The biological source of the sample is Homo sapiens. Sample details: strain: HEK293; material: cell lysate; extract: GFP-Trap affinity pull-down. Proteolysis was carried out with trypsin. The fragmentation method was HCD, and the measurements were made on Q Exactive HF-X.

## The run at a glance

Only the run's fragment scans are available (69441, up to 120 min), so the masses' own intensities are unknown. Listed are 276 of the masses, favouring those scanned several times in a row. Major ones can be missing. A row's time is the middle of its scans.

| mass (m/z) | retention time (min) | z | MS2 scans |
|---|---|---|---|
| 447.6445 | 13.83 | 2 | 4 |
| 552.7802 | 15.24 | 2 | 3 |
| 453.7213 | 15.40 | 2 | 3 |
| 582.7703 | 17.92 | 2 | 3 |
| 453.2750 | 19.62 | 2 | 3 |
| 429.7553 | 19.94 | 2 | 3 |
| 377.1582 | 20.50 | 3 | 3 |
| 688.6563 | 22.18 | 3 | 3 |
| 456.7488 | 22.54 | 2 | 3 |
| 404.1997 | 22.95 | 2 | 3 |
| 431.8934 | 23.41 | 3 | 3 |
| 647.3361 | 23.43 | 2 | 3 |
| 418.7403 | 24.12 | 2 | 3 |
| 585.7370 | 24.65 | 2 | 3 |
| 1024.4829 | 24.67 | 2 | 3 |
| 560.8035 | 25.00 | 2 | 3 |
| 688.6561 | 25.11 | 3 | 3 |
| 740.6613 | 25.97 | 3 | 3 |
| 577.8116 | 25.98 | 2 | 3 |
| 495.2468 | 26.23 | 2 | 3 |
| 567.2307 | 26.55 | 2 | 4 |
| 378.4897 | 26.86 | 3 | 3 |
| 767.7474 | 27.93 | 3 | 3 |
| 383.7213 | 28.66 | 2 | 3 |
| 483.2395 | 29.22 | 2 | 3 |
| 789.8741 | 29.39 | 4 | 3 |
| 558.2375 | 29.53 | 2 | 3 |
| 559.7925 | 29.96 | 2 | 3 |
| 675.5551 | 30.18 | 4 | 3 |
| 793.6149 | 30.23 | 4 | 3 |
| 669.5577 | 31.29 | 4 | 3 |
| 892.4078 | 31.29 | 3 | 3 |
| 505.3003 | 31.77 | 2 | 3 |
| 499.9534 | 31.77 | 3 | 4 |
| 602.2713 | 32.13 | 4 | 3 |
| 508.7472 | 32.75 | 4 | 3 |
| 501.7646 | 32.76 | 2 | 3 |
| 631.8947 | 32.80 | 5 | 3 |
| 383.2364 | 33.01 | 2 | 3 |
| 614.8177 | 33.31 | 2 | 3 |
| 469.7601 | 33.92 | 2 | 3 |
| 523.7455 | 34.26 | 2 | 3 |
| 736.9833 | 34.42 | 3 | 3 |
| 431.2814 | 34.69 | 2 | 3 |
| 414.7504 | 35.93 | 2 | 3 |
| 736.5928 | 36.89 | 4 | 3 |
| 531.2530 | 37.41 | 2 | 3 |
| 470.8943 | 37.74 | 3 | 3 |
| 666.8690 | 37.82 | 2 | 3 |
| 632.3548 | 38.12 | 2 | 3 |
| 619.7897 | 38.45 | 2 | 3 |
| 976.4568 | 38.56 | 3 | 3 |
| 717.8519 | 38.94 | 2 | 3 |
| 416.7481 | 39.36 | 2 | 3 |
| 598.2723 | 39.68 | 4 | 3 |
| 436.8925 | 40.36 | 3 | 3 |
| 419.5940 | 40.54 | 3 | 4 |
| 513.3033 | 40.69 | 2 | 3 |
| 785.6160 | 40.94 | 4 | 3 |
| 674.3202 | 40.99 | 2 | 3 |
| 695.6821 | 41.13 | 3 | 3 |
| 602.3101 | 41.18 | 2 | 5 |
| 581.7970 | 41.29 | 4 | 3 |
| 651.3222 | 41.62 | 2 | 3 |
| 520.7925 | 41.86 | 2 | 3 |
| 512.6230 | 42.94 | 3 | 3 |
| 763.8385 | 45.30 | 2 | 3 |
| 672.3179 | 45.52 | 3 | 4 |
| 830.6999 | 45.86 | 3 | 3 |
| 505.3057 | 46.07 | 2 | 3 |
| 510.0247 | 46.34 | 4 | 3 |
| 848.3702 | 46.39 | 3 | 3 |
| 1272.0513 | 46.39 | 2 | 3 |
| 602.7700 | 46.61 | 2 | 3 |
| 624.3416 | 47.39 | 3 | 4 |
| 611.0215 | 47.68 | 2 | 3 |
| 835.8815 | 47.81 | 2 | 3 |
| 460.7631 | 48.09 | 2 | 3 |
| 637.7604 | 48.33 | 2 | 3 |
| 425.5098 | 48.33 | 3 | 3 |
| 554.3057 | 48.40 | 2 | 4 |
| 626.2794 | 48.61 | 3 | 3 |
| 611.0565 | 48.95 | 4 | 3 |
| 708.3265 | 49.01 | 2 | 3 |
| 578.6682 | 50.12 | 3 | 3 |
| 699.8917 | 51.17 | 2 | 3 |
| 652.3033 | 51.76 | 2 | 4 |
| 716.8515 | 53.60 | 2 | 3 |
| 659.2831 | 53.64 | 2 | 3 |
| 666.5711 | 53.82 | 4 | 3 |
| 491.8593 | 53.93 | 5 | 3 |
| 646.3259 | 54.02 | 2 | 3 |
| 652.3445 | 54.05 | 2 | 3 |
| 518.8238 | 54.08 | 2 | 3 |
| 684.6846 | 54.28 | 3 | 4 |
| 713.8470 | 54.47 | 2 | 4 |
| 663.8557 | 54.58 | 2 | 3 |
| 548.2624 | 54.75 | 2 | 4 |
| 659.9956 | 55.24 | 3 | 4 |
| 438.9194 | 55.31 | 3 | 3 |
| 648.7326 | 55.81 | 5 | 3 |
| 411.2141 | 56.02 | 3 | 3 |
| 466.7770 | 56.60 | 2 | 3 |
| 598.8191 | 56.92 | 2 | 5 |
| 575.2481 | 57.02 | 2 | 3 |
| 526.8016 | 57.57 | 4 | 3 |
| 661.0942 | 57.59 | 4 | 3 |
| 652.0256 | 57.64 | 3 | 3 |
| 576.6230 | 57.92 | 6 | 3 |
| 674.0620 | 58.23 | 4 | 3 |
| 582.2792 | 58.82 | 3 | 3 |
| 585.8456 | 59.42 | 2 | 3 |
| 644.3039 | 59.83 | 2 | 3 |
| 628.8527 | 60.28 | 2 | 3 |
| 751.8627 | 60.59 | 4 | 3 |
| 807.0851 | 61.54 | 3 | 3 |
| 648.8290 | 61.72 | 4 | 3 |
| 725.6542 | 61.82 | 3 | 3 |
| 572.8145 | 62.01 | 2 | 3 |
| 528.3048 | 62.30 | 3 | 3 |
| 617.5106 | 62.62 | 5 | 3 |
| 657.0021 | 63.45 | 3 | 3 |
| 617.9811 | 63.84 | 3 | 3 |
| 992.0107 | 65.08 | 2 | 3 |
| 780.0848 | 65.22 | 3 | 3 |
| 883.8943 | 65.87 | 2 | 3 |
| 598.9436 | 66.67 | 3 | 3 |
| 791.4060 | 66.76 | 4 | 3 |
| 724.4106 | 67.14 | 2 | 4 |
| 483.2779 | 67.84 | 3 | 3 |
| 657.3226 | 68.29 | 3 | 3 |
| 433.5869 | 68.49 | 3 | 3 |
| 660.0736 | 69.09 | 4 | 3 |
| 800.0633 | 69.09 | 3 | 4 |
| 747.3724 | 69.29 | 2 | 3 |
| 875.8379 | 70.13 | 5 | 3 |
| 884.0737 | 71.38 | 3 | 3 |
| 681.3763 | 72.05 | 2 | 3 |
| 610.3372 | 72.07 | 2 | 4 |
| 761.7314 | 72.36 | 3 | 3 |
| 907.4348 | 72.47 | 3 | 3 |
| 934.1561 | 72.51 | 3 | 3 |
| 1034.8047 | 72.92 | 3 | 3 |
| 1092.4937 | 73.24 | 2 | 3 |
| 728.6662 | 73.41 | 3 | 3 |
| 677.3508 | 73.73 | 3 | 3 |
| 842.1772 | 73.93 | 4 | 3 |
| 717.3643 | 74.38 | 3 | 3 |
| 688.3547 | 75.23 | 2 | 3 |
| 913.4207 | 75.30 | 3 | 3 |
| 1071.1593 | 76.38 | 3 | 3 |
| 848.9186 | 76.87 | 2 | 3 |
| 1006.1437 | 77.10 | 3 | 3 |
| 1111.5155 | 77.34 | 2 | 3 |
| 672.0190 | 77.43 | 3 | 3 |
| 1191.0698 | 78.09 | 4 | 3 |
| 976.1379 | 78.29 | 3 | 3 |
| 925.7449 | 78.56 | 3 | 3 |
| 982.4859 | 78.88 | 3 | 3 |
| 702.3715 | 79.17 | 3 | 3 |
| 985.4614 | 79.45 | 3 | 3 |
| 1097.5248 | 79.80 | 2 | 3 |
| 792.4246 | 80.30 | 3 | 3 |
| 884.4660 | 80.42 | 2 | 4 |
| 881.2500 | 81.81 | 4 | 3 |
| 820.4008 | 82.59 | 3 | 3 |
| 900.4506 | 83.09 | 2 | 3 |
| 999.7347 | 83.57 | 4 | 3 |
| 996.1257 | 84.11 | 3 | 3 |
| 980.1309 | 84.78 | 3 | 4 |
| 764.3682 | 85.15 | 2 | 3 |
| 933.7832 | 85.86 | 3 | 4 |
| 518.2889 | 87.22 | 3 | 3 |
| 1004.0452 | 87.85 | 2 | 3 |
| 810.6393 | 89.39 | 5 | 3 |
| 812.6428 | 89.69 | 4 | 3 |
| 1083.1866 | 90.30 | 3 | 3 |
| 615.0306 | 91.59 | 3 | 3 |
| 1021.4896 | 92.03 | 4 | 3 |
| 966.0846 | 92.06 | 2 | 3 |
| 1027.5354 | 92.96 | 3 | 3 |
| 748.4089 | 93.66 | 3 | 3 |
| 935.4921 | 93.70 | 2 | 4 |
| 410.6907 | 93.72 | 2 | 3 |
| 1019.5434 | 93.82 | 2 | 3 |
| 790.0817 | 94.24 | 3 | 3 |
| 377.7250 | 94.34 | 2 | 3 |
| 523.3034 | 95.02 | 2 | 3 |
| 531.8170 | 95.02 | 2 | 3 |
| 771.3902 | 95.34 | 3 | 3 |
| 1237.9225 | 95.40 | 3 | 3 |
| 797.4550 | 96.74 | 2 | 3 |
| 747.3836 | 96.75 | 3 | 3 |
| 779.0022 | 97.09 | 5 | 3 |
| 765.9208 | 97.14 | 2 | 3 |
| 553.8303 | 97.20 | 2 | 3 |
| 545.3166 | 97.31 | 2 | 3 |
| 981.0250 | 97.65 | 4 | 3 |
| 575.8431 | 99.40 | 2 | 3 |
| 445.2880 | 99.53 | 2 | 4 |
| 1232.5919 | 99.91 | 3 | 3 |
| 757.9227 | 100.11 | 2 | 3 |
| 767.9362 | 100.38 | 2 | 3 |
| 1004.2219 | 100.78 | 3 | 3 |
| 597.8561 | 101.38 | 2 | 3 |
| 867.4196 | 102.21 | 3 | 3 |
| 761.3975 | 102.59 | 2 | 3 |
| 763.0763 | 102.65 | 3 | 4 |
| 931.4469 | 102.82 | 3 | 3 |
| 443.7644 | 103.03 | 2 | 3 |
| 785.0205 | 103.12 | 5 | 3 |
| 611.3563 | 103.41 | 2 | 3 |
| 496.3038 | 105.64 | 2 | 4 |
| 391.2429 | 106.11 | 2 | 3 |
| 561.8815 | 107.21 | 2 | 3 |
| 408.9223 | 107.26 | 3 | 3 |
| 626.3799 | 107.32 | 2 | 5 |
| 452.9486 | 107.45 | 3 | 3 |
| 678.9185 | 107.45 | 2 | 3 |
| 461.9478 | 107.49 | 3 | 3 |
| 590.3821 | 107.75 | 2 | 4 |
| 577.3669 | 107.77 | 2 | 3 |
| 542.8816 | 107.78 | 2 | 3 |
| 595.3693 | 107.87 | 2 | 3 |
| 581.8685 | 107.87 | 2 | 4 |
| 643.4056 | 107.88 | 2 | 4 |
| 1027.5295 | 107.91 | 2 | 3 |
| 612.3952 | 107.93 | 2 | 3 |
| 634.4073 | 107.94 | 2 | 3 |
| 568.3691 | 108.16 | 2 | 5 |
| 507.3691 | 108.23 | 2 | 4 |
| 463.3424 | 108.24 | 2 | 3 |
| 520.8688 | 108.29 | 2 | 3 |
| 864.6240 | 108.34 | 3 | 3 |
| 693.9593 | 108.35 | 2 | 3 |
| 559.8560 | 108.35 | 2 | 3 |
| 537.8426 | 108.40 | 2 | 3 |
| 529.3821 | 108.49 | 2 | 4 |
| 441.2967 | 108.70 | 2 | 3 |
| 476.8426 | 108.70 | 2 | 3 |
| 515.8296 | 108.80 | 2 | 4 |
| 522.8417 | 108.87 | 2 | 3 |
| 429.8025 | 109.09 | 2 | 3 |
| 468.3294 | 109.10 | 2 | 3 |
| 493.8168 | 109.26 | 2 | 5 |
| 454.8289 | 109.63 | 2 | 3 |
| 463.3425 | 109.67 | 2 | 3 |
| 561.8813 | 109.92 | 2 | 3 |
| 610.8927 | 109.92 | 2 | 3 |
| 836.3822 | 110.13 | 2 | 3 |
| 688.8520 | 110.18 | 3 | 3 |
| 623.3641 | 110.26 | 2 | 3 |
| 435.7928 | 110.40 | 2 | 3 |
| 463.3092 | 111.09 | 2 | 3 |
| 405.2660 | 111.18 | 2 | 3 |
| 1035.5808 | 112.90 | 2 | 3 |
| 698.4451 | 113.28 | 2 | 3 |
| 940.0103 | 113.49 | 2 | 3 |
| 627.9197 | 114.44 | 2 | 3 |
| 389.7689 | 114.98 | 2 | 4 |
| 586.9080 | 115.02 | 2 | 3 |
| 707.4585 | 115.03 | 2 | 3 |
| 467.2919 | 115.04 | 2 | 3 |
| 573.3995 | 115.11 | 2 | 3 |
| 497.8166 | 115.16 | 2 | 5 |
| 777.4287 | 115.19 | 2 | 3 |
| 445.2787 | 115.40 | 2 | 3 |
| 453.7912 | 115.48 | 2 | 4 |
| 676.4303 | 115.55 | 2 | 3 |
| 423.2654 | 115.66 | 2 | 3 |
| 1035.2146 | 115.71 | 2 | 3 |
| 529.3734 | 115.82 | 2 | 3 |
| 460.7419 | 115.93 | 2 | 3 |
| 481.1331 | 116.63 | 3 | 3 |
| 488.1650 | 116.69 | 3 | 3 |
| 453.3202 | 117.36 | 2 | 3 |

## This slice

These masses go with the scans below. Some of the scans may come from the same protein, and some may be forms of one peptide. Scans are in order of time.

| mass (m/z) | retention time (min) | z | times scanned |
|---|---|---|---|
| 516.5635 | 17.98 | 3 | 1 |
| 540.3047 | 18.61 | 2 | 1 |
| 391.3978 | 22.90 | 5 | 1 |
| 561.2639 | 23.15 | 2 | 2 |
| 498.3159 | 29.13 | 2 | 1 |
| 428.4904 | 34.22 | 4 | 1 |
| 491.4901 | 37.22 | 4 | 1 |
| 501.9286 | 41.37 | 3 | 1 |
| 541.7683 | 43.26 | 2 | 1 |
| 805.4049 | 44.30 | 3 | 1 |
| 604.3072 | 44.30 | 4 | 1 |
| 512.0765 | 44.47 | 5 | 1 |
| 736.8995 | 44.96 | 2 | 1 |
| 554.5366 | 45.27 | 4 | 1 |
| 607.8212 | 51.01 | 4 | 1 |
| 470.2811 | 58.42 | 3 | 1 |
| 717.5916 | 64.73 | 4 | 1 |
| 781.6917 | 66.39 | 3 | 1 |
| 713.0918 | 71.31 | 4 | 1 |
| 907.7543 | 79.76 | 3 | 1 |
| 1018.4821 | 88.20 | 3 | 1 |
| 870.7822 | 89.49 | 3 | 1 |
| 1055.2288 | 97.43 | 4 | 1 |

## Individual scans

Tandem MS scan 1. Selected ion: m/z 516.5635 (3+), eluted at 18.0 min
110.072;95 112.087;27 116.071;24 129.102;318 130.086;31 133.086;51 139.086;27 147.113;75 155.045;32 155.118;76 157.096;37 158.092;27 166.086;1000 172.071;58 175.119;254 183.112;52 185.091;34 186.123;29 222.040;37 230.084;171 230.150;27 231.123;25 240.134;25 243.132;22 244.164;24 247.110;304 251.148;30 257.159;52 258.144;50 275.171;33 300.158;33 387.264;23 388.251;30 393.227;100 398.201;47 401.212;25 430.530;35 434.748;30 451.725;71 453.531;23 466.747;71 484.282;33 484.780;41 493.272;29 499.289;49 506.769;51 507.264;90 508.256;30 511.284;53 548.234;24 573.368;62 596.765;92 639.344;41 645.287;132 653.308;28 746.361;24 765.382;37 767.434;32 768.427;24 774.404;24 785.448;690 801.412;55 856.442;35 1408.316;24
Candidate: GNSPPSSGEACREEK
Conf.: 90%
Lower-ranked matches: nothing close
From: N-alpha-acetyltransferase 10 (NAA10, P41227)
Explained peaks: 112.087 (R-NH3 immonium) | 129.102 (y1-H2O) | 130.086 (y1-NH3) | 147.113 (y1) | 155.045 (b2-NH3) | 172.071 (b2) | 258.144 (y2-H2O) | 430.530 (y12+++) | 548.234 (y10++) | 596.765 (y11++) | 645.287 (y12++)

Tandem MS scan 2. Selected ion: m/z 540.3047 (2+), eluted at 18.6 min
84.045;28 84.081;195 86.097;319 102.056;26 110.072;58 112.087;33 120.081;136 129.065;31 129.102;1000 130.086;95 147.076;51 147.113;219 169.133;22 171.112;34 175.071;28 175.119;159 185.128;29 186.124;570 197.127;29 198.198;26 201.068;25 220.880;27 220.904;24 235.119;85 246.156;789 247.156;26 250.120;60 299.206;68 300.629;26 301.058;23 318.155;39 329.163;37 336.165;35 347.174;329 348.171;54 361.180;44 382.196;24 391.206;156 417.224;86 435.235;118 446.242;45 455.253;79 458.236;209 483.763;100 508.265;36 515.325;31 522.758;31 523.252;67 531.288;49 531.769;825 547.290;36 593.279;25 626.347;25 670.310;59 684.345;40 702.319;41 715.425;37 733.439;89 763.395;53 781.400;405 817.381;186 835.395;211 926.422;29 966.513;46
Candidate: IGKPHTVPCK
Conf.: 99%
Lower-ranked matches: nothing close
From: Small ribosomal subunit protein uS5 (RPS2, P15880)
Explained peaks: 84.081 (K-NH3 immonium) | 86.097 (L/I immonium) | 110.072 (H immonium) | 129.102 (y1-H2O) | 130.086 (y1-NH3) | 147.113 (y1) | 171.112 (b2) | 250.120 (y2) | 299.206 (b3) | 318.155 (internal PHT-H2O) | 329.163 (y3-H2O) | 336.165 (internal PHT) | 347.174 (y3) | 382.196 (y7-H2O++) | 391.206 (y7++) | 435.235 (internal PHTV) | 446.242 (y4) | 455.253 (y8++) | 483.763 (y9++) | 547.290 (y5) | 684.345 (y6) | 715.425 (b7-H2O) | 733.439 (b7) | 763.395 (y7-H2O) | 781.400 (y7) | 966.513 (y9)

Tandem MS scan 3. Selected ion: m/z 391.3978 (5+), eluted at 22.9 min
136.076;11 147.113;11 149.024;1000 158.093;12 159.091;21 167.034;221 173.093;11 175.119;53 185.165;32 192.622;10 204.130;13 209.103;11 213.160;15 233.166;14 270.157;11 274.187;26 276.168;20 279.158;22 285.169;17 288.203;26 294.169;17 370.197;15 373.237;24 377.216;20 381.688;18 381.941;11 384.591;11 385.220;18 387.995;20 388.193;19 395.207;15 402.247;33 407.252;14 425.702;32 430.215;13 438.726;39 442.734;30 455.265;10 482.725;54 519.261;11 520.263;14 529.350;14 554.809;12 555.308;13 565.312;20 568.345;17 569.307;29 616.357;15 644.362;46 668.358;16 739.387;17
Candidate: HRWPTGDNIHAEHQVR
Conf.: 99%
Lower-ranked matches: nothing close
From: Pumilio homolog 1 (PUM1, Q14671)
Explained peaks: 158.093 (y1-NH3) | 159.091 (W immonium) | 175.119 (y1) | 270.157 (y4++) | 274.187 (y2) | 294.169 (b2) | 370.197 (y6++) | 385.220 (y3-NH3) | 387.995 (parent-NH3^5) | 388.193 (parent-NH3^5 M+1) | 402.247 (y3) | 425.702 (b7++) | 430.215 (y7-NH3++) | 438.726 (y7++) | 482.725 (b8++) | 739.387 (y6)

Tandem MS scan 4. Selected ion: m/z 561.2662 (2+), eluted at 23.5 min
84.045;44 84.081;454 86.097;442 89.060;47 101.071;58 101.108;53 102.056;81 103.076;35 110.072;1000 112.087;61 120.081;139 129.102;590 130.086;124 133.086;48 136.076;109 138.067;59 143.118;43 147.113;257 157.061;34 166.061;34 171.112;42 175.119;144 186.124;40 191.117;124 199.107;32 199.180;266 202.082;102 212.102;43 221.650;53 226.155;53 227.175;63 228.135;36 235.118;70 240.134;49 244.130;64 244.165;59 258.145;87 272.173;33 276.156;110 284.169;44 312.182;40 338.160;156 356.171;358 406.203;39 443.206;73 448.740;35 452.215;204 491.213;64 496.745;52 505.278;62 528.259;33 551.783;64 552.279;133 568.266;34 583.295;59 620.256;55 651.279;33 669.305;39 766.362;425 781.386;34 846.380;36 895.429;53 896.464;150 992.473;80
Candidate: AFHPTYEEK
Conf.: 99%
Lower-ranked matches: nothing close
From: Golgi resident protein GCP60 (ACBD3, Q9H3P7)
Explained peaks: 84.045 (E-H2O immonium) | 84.081 (K-NH3 immonium) | 101.108 (K immonium) | 102.056 (E immonium) | 110.072 (H immonium) | 120.081 (F immonium) | 129.102 (y1-H2O) | 130.086 (y1-NH3) | 136.076 (Y immonium) | 147.113 (y1) | 171.112 (internal PT-CO) | 191.117 (a2) | 199.107 (internal PT) | 235.118 (internal HP) | 258.145 (y2-H2O) | 276.156 (y2) | 338.160 (b3-H2O) | 356.171 (b3) | 443.206 (y7-H2O++) | 452.215 (y7++) | 491.213 (internal PTYE) | 568.266 (y4) | 620.256 (internal PTYEE) | 669.305 (y5) | 766.362 (y6) | 846.380 (b7)

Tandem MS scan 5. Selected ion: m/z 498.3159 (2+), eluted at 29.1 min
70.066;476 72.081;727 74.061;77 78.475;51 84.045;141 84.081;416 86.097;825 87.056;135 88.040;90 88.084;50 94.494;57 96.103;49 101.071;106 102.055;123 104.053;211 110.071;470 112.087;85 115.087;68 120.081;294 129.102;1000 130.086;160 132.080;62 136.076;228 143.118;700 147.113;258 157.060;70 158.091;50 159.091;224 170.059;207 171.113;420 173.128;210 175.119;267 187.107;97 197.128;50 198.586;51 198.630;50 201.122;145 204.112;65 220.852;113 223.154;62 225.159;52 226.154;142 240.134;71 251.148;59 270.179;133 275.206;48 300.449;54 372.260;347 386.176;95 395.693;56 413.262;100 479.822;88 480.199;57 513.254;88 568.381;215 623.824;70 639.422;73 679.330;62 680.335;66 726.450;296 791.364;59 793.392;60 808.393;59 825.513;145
Candidate: GIVSAPVPKK
Conf.: 99%
Lower-ranked matches: nothing close
From: Small ribosomal subunit protein uS5 (RPS2, P15880)
Explained peaks: 70.066 (P immonium) | 72.081 (V immonium) | 84.081 (K-NH3 immonium) | 86.097 (L/I immonium) | 129.102 (y1-H2O) | 130.086 (y1-NH3) | 143.118 (a2) | 147.113 (y1) | 171.113 (b2) | 187.107 (internal VS) | 197.128 (internal PV) | 226.154 (internal PK) | 270.179 (b3) | 275.206 (y2) | 372.260 (y3) | 413.262 (y8++) | 568.381 (y5) | 639.422 (y6) | 726.450 (y7) | 825.513 (y8)

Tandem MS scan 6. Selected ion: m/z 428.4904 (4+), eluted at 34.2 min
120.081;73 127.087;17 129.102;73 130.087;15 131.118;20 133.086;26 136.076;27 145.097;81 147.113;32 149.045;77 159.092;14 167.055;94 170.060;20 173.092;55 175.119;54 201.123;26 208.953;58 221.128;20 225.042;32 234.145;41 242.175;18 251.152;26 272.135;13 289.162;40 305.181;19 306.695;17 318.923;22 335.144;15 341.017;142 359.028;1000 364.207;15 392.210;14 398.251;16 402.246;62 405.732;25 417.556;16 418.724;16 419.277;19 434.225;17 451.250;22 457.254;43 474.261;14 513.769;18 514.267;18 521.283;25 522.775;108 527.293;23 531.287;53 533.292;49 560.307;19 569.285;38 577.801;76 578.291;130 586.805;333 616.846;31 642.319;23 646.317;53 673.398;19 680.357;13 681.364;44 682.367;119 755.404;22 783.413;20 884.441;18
Candidate: LDIHTLAHHLKQER
Conf.: 90%
Lower-ranked matches: nothing close
From: GTPase-activating protein and VPS9 domain-containing protein 1 (GAPVD1, Q14C86)
Explained peaks: 175.119 (y1) | 201.123 (a2) | 405.732 (y6++) | 451.250 (b8++) | 457.254 (y11+++) | 474.261 (y7++) | 533.292 (y13+++) | 616.846 (y10++) | 673.398 (y5)
Probably mixed in: LQRLEDELNR (3+), giving 289.162 (y2) | 398.251 (b3) | 402.246 (y3) | 531.287 (y4) | 646.317 (y5) | 755.404 (b6) | 884.441 (b7)

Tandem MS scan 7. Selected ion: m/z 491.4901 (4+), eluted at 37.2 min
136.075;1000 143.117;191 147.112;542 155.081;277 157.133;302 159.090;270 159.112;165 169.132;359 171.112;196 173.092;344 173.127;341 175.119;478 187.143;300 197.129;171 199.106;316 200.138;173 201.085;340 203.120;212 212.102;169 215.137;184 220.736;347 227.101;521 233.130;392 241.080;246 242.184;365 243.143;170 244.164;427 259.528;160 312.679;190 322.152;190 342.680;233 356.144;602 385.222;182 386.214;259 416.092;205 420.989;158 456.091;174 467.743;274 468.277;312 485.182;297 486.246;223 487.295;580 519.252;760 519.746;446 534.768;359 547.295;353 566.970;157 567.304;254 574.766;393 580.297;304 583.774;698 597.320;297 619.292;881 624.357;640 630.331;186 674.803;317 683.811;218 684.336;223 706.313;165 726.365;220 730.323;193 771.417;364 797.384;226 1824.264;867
Candidate: KLPEEEAECYFHSRPK
Conf.: 99%
Lower-ranked matches: nothing close
From: Pyridoxine-5'-phosphate oxidase (PNPO, Q9NVS9)
Explained peaks: 136.075 (Y immonium) | 147.112 (y1) | 173.092 (internal EA-CO) | 199.106 (internal PE-CO) | 201.085 (internal EA) | 227.101 (internal PE) | 242.184 (b2) | 244.164 (y2) | 312.679 (y5++) | 356.144 (internal PEE) | 386.214 (y6++) | 467.743 (y7++) | 468.277 (b4) | 485.182 (internal PEEE) | 487.295 (y4) | 519.252 (y8++) | 574.766 (y9-H2O++) | 580.297 (b5-NH3) | 583.774 (y9++) | 597.320 (b5) | 619.292 (y10++) | 624.357 (y5) | 674.803 (y11-H2O++) | 683.811 (y11++) | 726.365 (b6) | 730.323 (b12-NH3++) | 771.417 (y6) | 797.384 (b7)

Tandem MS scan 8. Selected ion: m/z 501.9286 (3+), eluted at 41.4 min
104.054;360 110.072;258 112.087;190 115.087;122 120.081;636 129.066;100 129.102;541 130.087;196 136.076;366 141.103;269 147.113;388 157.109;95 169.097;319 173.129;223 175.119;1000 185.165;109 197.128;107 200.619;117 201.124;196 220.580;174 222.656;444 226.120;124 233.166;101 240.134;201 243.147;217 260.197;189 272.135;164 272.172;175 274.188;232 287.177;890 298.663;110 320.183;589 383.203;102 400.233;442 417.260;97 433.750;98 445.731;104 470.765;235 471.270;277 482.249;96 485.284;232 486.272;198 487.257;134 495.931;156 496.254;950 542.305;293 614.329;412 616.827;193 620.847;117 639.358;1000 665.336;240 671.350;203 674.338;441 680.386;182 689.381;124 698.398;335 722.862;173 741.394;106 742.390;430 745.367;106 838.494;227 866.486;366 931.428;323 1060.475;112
Candidate: RDLTQMADELRR
Conf.: 99%
Lower-ranked matches: nothing close
From: N-alpha-acetyltransferase 10 (NAA10, P41227)
Explained peaks: 104.054 (M immonium) | 112.087 (R-NH3 immonium) | 157.109 (y1-H2O) | 175.119 (y1) | 222.656 (y3++) | 272.135 (b2) | 287.177 (y4++) | 298.663 (b5-H2O++) | 445.731 (y7++) | 486.272 (b4) | 495.931 (parent-H2O+++) | 496.254 (parent-NH3+++) | 614.329 (b5) | 616.827 (y10++) | 665.336 (b11++) | 671.350 (y5-NH3) | 674.338 (y11++) | 741.394 (y6-H2O) | 742.390 (y6-NH3) | 745.367 (b6) | 931.428 (b8) | 1060.475 (b9)
Probably mixed in: LFRPPSPAPAAPGAR (3+), giving 400.233 (y4) | 417.260 (b3) | 471.270 (y5) | 542.305 (y6) | 639.358 (y7) | 698.398 (b6) | 866.486 (b8)

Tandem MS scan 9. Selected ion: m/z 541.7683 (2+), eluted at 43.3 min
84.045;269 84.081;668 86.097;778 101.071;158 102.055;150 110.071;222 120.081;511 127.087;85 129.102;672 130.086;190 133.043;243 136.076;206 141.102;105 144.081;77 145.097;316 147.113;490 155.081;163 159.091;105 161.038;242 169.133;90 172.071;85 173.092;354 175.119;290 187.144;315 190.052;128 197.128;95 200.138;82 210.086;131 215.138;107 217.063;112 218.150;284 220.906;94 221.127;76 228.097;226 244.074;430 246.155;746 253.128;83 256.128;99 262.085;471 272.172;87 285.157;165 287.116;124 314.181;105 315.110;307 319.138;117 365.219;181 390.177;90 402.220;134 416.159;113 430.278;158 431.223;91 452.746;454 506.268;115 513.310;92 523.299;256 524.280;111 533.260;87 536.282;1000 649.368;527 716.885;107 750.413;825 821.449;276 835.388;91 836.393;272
Candidate: GCTATLGNFAK
Conf.: 99%
Lower-ranked matches: nothing close
From: Small ribosomal subunit protein uS5 (RPS2, P15880)
Explained peaks: 84.081 (K-NH3 immonium) | 86.097 (L/I immonium) | 120.081 (F immonium) | 129.102 (y1-H2O) | 130.086 (y1-NH3) | 133.043 (a2) | 145.097 (internal TA-CO) | 147.113 (y1) | 155.081 (internal TA-H2O) | 161.038 (b2) | 172.071 (internal GN) | 173.092 (internal TA) | 187.144 (internal TL-CO) | 197.128 (internal TL-H2O) | 200.138 (y2-H2O) | 215.138 (internal TL) | 218.150 (y2) | 244.074 (b3-H2O) | 262.085 (b3) | 285.157 (internal LGN) | 315.110 (b4-H2O) | 319.138 (internal GNF) | 365.219 (y3) | 390.177 (internal GNFA) | 402.220 (y8-H2O++) | 416.159 (b5-H2O) | 452.746 (y9-H2O++) | 536.282 (y5) | 649.368 (y6) | 750.413 (y7) | 821.449 (y8)

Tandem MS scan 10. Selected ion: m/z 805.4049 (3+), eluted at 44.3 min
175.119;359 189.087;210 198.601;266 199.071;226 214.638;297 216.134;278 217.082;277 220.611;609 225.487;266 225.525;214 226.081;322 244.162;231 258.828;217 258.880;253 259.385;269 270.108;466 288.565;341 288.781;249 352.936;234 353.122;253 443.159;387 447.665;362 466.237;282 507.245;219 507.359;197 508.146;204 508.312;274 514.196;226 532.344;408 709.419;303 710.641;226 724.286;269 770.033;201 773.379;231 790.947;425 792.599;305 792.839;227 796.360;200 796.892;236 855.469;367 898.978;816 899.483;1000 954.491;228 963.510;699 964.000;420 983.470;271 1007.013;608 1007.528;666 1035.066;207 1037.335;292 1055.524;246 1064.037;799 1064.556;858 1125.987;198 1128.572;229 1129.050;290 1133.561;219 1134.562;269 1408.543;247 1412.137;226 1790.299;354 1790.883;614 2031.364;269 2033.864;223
Candidate: ASENSESEYSRSEITLVGISKK
Conf.: 90%
Lower-ranked matches: nothing close
From: Putative RNA polymerase II subunit B1 CTD phosphatase RPAP2 (RPAP2, Q8IXW5)
Explained peaks: 270.108 (b3-H2O) | 532.344 (y5) | 709.419 (y13++) | 790.947 (y14++) | 855.469 (y15++) | 898.978 (y16++) | 899.483 (y16++ M+1) | 954.491 (y17-H2O++) | 963.510 (y17++) | 1007.013 (y18++) | 1055.524 (y19-NH3++) | 1064.037 (y19++) | 1128.572 (y20++) | 1134.562 (b21++)

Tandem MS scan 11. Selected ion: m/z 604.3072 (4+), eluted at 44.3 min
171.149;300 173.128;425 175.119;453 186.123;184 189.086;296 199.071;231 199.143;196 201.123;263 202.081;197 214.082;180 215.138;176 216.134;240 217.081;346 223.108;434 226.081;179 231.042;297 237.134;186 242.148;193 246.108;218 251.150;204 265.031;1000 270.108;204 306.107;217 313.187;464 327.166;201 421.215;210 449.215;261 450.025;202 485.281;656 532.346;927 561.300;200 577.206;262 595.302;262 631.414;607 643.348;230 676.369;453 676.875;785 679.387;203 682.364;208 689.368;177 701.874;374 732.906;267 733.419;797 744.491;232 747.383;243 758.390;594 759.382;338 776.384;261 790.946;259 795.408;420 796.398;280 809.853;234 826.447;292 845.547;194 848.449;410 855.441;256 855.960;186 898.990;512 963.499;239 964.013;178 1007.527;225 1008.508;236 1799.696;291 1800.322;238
The same neutral mass as scan 10, at another charge and at about the same time. The peaks in common include that scan's y5, y14++, y16++ and y17++.
Candidate: ASENSESEYSRSEITLVGISKK
Conf.: 90%
Lower-ranked matches: nothing close
From: Putative RNA polymerase II subunit B1 CTD phosphatase RPAP2 (RPAP2, Q8IXW5)
Explained peaks: 270.108 (b3-H2O) | 532.346 (y5) | 631.414 (y6) | 744.491 (y7) | 790.946 (y14++) | 845.547 (y8) | 898.990 (y16++) | 963.499 (y17++)

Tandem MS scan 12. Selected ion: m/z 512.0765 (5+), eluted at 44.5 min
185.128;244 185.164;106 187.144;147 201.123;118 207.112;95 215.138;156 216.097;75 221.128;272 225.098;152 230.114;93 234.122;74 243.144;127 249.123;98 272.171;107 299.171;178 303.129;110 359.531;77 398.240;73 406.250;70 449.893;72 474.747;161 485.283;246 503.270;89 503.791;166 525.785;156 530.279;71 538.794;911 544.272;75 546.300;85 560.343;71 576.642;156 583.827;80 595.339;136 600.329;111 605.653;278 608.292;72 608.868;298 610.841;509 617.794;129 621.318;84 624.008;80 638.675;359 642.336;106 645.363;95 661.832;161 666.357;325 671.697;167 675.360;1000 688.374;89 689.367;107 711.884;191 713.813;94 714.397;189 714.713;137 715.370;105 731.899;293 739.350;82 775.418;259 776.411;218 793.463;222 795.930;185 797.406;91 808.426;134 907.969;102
Candidate: SSQIGAVVSHQSSVIPDREYLRK
Conf.: 90%
Lower-ranked matches: nothing close
From: Pyridoxine-5'-phosphate oxidase (PNPO, Q9NVS9)
Explained peaks: 299.171 (internal QIG) | 303.129 (b3) | 359.531 (y8+++) | 474.747 (b10-H2O++) | 530.279 (y8-NH3++) | 538.794 (y8++) | 544.272 (b6) | 576.642 (y14+++) | 595.339 (y9++) | 605.653 (y15+++) | 638.675 (y16+++) | 671.697 (y17+++) | 731.899 (y12++) | 795.930 (y13++) | 907.969 (y15++)

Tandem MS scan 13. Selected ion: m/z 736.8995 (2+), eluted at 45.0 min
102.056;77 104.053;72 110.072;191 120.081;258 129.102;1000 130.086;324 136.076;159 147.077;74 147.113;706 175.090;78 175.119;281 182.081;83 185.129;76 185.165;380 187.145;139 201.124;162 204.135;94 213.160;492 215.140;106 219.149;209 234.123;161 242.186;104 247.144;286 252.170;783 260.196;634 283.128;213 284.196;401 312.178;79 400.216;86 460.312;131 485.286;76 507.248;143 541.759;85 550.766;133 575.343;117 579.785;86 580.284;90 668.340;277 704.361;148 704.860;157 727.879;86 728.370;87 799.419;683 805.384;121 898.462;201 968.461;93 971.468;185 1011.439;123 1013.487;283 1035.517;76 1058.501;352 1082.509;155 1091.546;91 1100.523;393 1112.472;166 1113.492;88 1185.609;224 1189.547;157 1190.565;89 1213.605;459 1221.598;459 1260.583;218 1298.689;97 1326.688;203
Candidate: IARELAEDDSILK
Conf.: 99%
Lower-ranked matches: nothing close
From: ATP synthase F(0) complex subunit e, mitochondrial (ATP5ME, P56385)
Explained peaks: 102.056 (E immonium) | 129.102 (y1-H2O) | 130.086 (y1-NH3) | 147.113 (y1) | 185.129 (b2) | 242.186 (y2-H2O) | 260.196 (y2) | 460.312 (y4) | 507.248 (b9++) | 541.759 (b10-H2O++) | 550.766 (b10++) | 575.343 (y5) | 898.462 (b8) | 1013.487 (b9) | 1082.509 (b10-H2O) | 1100.523 (b10) | 1185.609 (a11) | 1213.605 (b11) | 1298.689 (a12) | 1326.688 (b12)

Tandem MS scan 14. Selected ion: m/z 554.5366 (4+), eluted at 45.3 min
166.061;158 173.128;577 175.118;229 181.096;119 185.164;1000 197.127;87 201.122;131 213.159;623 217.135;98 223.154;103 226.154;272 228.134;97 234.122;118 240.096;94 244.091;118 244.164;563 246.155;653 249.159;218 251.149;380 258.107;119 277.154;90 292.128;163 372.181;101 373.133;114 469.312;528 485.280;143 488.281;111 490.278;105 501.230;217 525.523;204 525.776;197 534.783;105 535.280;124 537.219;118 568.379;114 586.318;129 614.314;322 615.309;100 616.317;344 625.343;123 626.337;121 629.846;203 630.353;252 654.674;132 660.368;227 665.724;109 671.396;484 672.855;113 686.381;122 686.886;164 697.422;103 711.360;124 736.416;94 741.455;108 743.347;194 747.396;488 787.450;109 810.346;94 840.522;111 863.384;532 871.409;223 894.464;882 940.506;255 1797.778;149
Candidate: KNEELEQLYQDQEVPKPK
Conf.: 99%
Lower-ranked matches: nothing close
From: Pyridoxine-5'-phosphate oxidase (PNPO, Q9NVS9)
Explained peaks: 226.154 (y2-H2O) | 244.164 (y2) | 372.181 (b3) | 373.133 (internal NEE) | 469.312 (y4) | 501.230 (b4) | 525.776 (y9-H2O++) | 534.783 (y9++) | 535.280 (y9++ M+1) | 568.379 (y5) | 586.318 (a5) | 614.314 (b5) | 615.309 (y15+++) | 616.317 (y10++) | 672.855 (y11++) | 697.422 (y6) | 743.347 (b6) | 871.409 (b7) | 940.506 (y8)

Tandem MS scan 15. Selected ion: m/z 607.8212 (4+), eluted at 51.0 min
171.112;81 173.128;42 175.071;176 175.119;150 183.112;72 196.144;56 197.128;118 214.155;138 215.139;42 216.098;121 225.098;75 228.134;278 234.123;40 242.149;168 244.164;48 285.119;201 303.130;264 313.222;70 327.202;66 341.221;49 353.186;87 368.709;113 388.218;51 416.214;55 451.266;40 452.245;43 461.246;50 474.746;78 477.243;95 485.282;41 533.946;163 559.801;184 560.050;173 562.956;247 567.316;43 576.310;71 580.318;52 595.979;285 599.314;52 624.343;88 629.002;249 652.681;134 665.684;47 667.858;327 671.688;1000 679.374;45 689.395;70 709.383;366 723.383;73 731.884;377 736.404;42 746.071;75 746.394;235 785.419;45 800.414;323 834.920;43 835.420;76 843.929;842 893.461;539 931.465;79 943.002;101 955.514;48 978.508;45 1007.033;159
Against scan 12, this peptide measures about 128.09 Da lighter. The peaks in common include scan 12's b3. Moved by the same mass, divided by the ion's charge: that scan's y8++ to 474.746 (y7++ here), y12++ to 667.858 (y11++ here), y13++ to 731.884 (y12++ here), y14+++ to 533.946 (y13+++ here), y15++ to 843.929 (y14++ here).
Candidate: SSQIGAVVSHQSSVIPDREYLR
Conf.: 99%
Lower-ranked matches: nothing close
From: Pyridoxine-5'-phosphate oxidase (PNPO, Q9NVS9)
Explained peaks: 171.112 (internal IG) | 175.071 (b2) | 175.119 (y1) | 214.155 (internal QI-CO) | 216.098 (internal SQ) | 225.098 (internal SH) | 228.134 (internal GAV) | 242.149 (internal QI) | 285.119 (b3-H2O) | 303.130 (b3) | 327.202 (internal GAVV) | 341.221 (internal IGAV) | 368.709 (y5++) | 388.218 (a4) | 416.214 (b4) | 451.266 (y3) | 474.746 (y7++) | 533.946 (y13+++) | 562.956 (y14+++) | 595.979 (y15+++) | 624.343 (y10++) | 629.002 (y16+++) | 652.681 (y17+++) | 667.858 (y11++) | 671.688 (y18+++) | 709.383 (y19+++) | 731.884 (y12++) | 736.404 (y5) | 800.414 (y13++) | 834.920 (y14-H2O++) | 835.420 (y14-NH3++) | 843.929 (y14++) | 893.461 (y15++) | 931.465 (y7-NH3) | 943.002 (y16++) | 1007.033 (y18++)

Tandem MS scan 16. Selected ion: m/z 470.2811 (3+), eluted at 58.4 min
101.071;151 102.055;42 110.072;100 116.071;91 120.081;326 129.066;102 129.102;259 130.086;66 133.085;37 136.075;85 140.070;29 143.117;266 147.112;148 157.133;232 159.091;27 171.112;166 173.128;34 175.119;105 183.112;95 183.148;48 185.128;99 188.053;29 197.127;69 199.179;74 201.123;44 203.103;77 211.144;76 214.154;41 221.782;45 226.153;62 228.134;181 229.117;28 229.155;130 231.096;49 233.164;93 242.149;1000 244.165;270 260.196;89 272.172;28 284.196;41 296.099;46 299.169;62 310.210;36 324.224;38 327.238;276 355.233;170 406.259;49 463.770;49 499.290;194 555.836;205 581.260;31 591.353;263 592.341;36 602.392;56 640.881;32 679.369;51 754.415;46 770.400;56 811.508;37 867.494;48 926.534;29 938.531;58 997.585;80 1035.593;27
Candidate: GAVAIADAIRGGLPK
Conf.: 99%
Lower-ranked matches: nothing close
From: Ran GTPase-activating protein 1 (RANGAP1, P46060)
Explained peaks: 101.071 (a2) | 129.066 (b2) | 129.102 (y1-H2O) | 130.086 (y1-NH3) | 147.112 (y1) | 226.153 (y2-H2O) | 228.134 (b3) | 242.149 (internal AVA) | 244.165 (y2) | 284.196 (internal VAI) | 299.169 (b4) | 355.233 (internal AVAI) | 406.259 (y8++) | 463.770 (y9++) | 499.290 (y10++) | 555.836 (y11++) | 591.353 (y12++) | 640.881 (y13++) | 811.508 (y8) | 926.534 (y9) | 938.531 (b10) | 997.585 (y10)

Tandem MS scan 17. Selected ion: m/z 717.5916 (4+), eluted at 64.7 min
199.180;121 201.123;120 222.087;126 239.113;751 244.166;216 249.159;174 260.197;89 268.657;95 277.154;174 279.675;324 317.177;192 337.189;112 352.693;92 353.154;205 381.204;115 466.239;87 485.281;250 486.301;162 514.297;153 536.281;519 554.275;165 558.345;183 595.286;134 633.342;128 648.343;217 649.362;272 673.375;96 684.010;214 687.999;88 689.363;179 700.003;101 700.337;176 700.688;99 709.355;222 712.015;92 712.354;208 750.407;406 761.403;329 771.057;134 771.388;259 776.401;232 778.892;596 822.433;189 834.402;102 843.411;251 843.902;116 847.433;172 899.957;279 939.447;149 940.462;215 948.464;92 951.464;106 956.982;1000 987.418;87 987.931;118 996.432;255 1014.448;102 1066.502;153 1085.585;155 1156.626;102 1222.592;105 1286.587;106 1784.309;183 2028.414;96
Relative to scan 9, this peptide measures about 1784.82 Da heavier. Shared peaks include scan 9's y5, y6 and y7.
Candidate: KLLMM(ox)AGIDDCYTSARGCTATLGNFAK
Conf.: 65%
Lower-ranked matches: KLLM(ox)MAGIDDCYTSARGCTATLGNFAK, probability 25%
From: Small ribosomal subunit protein uS5 (RPS2, P15880)
Explained peaks, assuming the first: 201.123 (y2-NH3) | 317.177 (b5++) | 352.693 (b6++) | 381.204 (b7++) | 466.239 (y14+++) | 536.281 (y5) | 554.275 (y16+++) | 633.342 (b5) | 649.362 (y6) | 750.407 (y7) | 761.403 (b7)

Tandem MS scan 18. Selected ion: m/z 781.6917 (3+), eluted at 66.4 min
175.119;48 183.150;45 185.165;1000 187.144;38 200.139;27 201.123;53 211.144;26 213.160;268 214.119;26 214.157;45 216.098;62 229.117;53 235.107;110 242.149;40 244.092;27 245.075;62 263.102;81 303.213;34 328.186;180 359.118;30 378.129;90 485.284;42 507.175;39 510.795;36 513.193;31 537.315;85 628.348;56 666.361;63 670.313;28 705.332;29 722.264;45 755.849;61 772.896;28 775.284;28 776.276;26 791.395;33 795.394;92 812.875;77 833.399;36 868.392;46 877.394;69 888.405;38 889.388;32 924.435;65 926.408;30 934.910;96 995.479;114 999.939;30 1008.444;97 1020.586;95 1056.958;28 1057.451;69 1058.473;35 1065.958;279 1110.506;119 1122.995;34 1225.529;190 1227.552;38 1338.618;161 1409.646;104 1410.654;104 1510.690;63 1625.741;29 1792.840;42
Candidate: VIDFDENTALDDAEEESFRK
Conf.: 99%
Lower-ranked matches: nothing close
From: Reticulocalbin-2 (RCN2, Q14257)
Explained peaks: 185.165 (a2) | 201.123 (internal ID-CO) | 213.160 (b2) | 216.098 (internal NT) | 229.117 (internal ID) | 235.107 (internal SF) | 244.092 (internal EN) | 245.075 (internal DE) | 263.102 (internal DF) | 303.213 (y2) | 328.186 (b3) | 359.118 (internal DEN) | 378.129 (internal DFD) | 507.175 (internal DFDE) | 537.315 (y4) | 666.361 (y5) | 705.332 (y12++) | 755.849 (y13++) | 795.394 (y6) | 812.875 (y14++) | 868.392 (y15-H2O++) | 877.394 (y15++) | 924.435 (y7) | 926.408 (y16-NH3++) | 934.910 (y16++) | 995.479 (y8) | 999.939 (y17-NH3++) | 1008.444 (y17++) | 1056.958 (y18-H2O++) | 1057.451 (y18-NH3++) | 1065.958 (y18++) | 1110.506 (y9) | 1225.529 (y10) | 1338.618 (y11) | 1409.646 (y12) | 1410.654 (y12 M+1) | 1510.690 (y13)

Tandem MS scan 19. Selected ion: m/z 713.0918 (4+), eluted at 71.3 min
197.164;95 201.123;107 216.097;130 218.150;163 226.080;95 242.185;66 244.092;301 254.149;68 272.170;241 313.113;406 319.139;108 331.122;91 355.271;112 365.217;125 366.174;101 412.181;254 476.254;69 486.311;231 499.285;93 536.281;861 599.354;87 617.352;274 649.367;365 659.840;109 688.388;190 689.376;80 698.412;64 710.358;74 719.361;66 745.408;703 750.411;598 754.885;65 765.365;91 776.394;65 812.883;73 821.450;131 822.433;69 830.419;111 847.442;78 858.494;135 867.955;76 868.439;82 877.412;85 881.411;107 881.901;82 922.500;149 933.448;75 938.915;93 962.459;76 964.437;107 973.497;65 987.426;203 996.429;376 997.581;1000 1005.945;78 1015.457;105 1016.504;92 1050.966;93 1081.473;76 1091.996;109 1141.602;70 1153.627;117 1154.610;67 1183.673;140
Candidate: KLLMM(ox)AGIDDCYT(-h2o)SARGCTATLGNFAK
Conf.: 10%
Lower-ranked matches: KLLMM(ox)AGID(-h2o)DCYTSARGCTATLGNFAK, probability 10%; KLLMM(ox)AGIDD(-h2o)CYTSARGCTATLGNFAK, probability 10%; KLLMM(ox)AGIDDCYTS(-h2o)ARGCTATLGNFAK, probability 10%
From: Small ribosomal subunit protein uS5 (RPS2, P15880), if the peptide is right
Explained peaks, assuming the first: 201.123 (y2-NH3) | 218.150 (y2) | 242.185 (b2) | 319.139 (internal GNF) | 355.271 (b3) | 365.217 (y3) | 486.311 (b4) | 536.281 (y5) | 649.367 (y6) | 750.411 (y7) | 821.450 (y8) | 922.500 (y9) | 964.437 (b18++) | 1005.945 (b19-H2O++) | 1091.996 (b21-H2O++)

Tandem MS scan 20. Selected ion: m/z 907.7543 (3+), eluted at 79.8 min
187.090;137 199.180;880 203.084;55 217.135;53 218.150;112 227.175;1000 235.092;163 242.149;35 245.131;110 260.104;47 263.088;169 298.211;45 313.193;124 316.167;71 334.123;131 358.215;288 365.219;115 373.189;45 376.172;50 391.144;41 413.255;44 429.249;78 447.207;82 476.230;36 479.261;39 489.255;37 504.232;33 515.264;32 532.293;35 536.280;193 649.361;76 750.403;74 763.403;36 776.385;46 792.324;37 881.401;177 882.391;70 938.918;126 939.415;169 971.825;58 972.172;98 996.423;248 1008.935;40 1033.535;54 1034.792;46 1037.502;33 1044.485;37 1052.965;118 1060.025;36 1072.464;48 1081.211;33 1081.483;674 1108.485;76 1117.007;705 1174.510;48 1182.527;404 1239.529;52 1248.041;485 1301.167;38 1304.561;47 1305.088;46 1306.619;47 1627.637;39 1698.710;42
Candidate: LLMM(ox)AGIDDCYT(-h2o)SARGCTATLGNFAK
Conf.: 10%
Lower-ranked matches: LLMM(ox)AGIDDCYTSARGCT(-h2o)ATLGNFAK, probability 10%; LLMM(ox)AGID(-h2o)DCYTSARGCTATLGNFAK, probability 5%; LLMM(ox)AGIDD(-h2o)CYTSARGCTATLGNFAK, probability 5%
From: Small ribosomal subunit protein uS5 (RPS2, P15880), if the peptide is right
Explained peaks, assuming the first: 199.180 (a2) | 217.135 (internal LM-CO) | 218.150 (y2) | 227.175 (b2) | 242.149 (internal AGI) | 245.131 (internal LM) | 358.215 (b3) | 365.219 (y3) | 479.261 (y4) | 536.280 (y5) | 649.361 (y6) | 750.403 (y7) | 1182.527 (y23++) | 1239.529 (y24-NH3++) | 1248.041 (y24++) | 1304.561 (y25++)

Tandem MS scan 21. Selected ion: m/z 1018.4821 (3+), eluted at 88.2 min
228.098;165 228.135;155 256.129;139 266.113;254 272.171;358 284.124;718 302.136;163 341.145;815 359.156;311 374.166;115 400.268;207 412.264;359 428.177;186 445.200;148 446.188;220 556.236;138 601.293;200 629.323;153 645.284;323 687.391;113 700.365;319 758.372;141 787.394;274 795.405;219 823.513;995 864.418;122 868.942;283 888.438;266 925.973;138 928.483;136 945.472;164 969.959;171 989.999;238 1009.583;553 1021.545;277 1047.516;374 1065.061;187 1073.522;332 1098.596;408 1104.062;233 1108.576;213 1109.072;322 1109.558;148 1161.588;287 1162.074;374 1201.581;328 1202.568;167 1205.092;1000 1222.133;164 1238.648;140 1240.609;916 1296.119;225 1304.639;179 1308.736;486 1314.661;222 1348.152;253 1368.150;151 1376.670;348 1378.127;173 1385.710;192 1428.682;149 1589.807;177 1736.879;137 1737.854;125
Candidate: (ac)-ASTGSQASDIDEIFGFFNDGEPPTKKPR
Conf.: 90%
Lower-ranked matches: nothing close
From: Protein FAM118B (FAM118B, Q9BPY3)
Explained peaks: 272.171 (y2) | 284.124 (b3-H2O) | 302.136 (b3) | 341.145 (b4-H2O) | 359.156 (b4) | 374.166 (internal TGSQ) | 400.268 (y3) | 412.264 (y7++) | 428.177 (b5-H2O) | 446.188 (b5) | 556.236 (b6-H2O) | 645.284 (b7) | 795.405 (y14++) | 823.513 (y7) | 868.942 (y15++) | 989.999 (y17++) | 1009.583 (y9) | 1047.516 (y18++) | 1104.062 (y19++) | 1205.092 (y21++) | 1238.648 (y11) | 1240.609 (y22++) | 1296.119 (y23-NH3++) | 1304.639 (y23++) | 1348.152 (y24++) | 1368.150 (y25-NH3++) | 1376.670 (y25++) | 1385.710 (y12) | 1589.807 (y14) | 1736.879 (y15)

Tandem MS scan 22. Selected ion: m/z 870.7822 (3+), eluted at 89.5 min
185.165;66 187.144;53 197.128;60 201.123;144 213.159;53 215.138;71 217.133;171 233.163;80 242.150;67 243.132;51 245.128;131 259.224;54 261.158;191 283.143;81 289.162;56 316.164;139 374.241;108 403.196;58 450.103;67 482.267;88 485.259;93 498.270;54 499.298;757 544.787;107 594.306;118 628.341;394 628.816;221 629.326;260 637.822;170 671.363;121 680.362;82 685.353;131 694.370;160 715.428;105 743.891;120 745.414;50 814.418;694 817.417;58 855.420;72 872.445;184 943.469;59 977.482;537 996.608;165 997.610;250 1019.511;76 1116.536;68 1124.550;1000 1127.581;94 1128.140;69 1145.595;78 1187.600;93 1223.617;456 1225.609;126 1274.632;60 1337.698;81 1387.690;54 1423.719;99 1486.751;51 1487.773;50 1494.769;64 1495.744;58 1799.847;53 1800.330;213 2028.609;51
Candidate: KGKELDSNPFASLVFYWEPLNR
Conf.: 99%
Lower-ranked matches: nothing close
From: Pyridoxine-5'-phosphate oxidase (PNPO, Q9NVS9)
Explained peaks: 185.165 (internal LV-CO) | 201.123 (internal SL) | 213.159 (internal LV) | 215.138 (internal EL-CO) | 217.133 (internal PF-CO) | 243.132 (internal EL) | 245.128 (internal PF) | 289.162 (y2) | 316.164 (internal PFA) | 403.196 (internal PFAS) | 482.267 (y4-NH3) | 499.298 (y4) | 594.306 (b11++) | 628.341 (y5) | 628.816 (b12-H2O++) | 637.822 (b12++) | 671.363 (b6) | 685.353 (b13-H2O++) | 694.370 (b13++) | 743.891 (b14++) | 814.418 (y6) | 855.420 (b8-NH3) | 872.445 (b8) | 977.482 (y7) | 1124.550 (y8) | 1187.600 (b11) | 1223.617 (y9) | 1274.632 (b12) | 1423.719 (y11) | 1494.769 (y12)

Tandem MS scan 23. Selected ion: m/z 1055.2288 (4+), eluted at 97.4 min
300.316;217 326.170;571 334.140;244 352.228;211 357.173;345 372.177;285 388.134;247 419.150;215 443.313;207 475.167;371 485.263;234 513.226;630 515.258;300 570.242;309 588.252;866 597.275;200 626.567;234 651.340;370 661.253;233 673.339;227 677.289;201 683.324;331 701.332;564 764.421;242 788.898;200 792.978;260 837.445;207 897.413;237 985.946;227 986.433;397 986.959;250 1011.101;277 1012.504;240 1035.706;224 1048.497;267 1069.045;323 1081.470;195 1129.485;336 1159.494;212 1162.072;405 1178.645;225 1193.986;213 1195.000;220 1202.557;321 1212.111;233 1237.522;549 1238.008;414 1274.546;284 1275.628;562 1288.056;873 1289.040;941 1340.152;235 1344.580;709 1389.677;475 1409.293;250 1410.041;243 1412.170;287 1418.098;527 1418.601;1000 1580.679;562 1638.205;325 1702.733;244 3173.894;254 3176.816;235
Candidate: LSEEEILEN(deam)PDLFLTSEATDYGRQLHDDYFYHDEL
Conf.: 40%
Lower-ranked matches: nothing close
From: Reticulocalbin-2 (RCN2, Q14257), if the peptide is right
Explained peaks: 326.170 (internal PDL) | 372.177 (internal EEI) | 388.134 (internal EEE) | 475.167 (internal SEEE) | 513.226 (y4) | 570.242 (b5-H2O) | 588.252 (b5) | 673.339 (a6) | 683.324 (b6-H2O) | 701.332 (b6) | 985.946 (y15++) | 986.433 (y7) | 1129.485 (y18++) | 1193.986 (y19++) | 1237.522 (y20++) | 1288.056 (y21++) | 1344.580 (y22++) | 1418.098 (y23++) | 1418.601 (y23++ M+1) | 1580.679 (y26++) | 1638.205 (y27++) | 1702.733 (y28++)

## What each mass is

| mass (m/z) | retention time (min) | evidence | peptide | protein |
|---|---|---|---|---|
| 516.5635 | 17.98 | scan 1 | GNSPPSSGEACREEK | NAA10 |
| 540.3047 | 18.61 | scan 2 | IGKPHTVPCK | RPS2 |
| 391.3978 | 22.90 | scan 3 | HRWPTGDNIHAEHQVR | PUM1 |
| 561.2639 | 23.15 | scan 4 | AFHPTYEEK | ACBD3 |
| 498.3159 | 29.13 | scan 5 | GIVSAPVPKK | RPS2 |
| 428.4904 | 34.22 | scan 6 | LDIHTLAHHLKQER | GAPVD1 |
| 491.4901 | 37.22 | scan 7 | KLPEEEAECYFHSRPK | PNPO |
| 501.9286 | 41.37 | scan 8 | RDLTQMADELRR | NAA10 |
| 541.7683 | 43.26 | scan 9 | GCTATLGNFAK | RPS2 |
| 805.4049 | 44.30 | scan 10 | ASENSESEYSRSEITLVGISKK | RPAP2 |
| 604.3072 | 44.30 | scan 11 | ASENSESEYSRSEITLVGISKK | RPAP2 |
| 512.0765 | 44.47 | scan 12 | SSQIGAVVSHQSSVIPDREYLRK | PNPO |
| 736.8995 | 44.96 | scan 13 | IARELAEDDSILK | ATP5ME |
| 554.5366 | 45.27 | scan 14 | KNEELEQLYQDQEVPKPK | PNPO |
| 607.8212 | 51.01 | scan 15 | SSQIGAVVSHQSSVIPDREYLR | PNPO |
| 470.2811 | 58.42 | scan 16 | GAVAIADAIRGGLPK | RANGAP1 |
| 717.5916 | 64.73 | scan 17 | KLLMM(ox)AGIDDCYTSARGCTATLGNFAK (site uncertain) | RPS2 |
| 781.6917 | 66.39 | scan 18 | VIDFDENTALDDAEEESFRK | RCN2 |
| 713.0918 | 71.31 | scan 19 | KLLMM(ox)AGIDDCYT(-h2o)SARGCTATLGNFAK (only a guess) | RPS2, if the peptide is right |
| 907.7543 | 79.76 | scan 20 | LLMM(ox)AGIDDCYT(-h2o)SARGCTATLGNFAK (only a guess) | RPS2, if the peptide is right |
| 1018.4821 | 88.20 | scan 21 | (ac)-ASTGSQASDIDEIFGFFNDGEPPTKKPR | FAM118B |
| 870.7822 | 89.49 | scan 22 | KGKELDSNPFASLVFYWEPLNR | PNPO |
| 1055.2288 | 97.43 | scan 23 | LSEEEILEN(deam)PDLFLTSEATDYGRQLHDDYFYHDEL (only a guess) | RCN2, if the peptide is right |

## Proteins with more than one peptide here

- Scans 1 and 8: 2 peptides of N-alpha-acetyltransferase 10 (NAA10, P41227). These scans cover residues 149-160 and 184-198 of its 235 residues.
- Scans 2, 5, 9 and 17: 4 peptides of Small ribosomal subunit protein uS5 (RPS2, P15880). These scans cover residues 174-183 and 203-238 of its 293 residues. Scans 19 and 20 may belong here too.
- Scans 7, 12, 14, 15 and 22: 5 peptides of Pyridoxine-5'-phosphate oxidase (PNPO, Q9NVS9). These scans cover residues 117-138 and 148-204 of its 261 residues.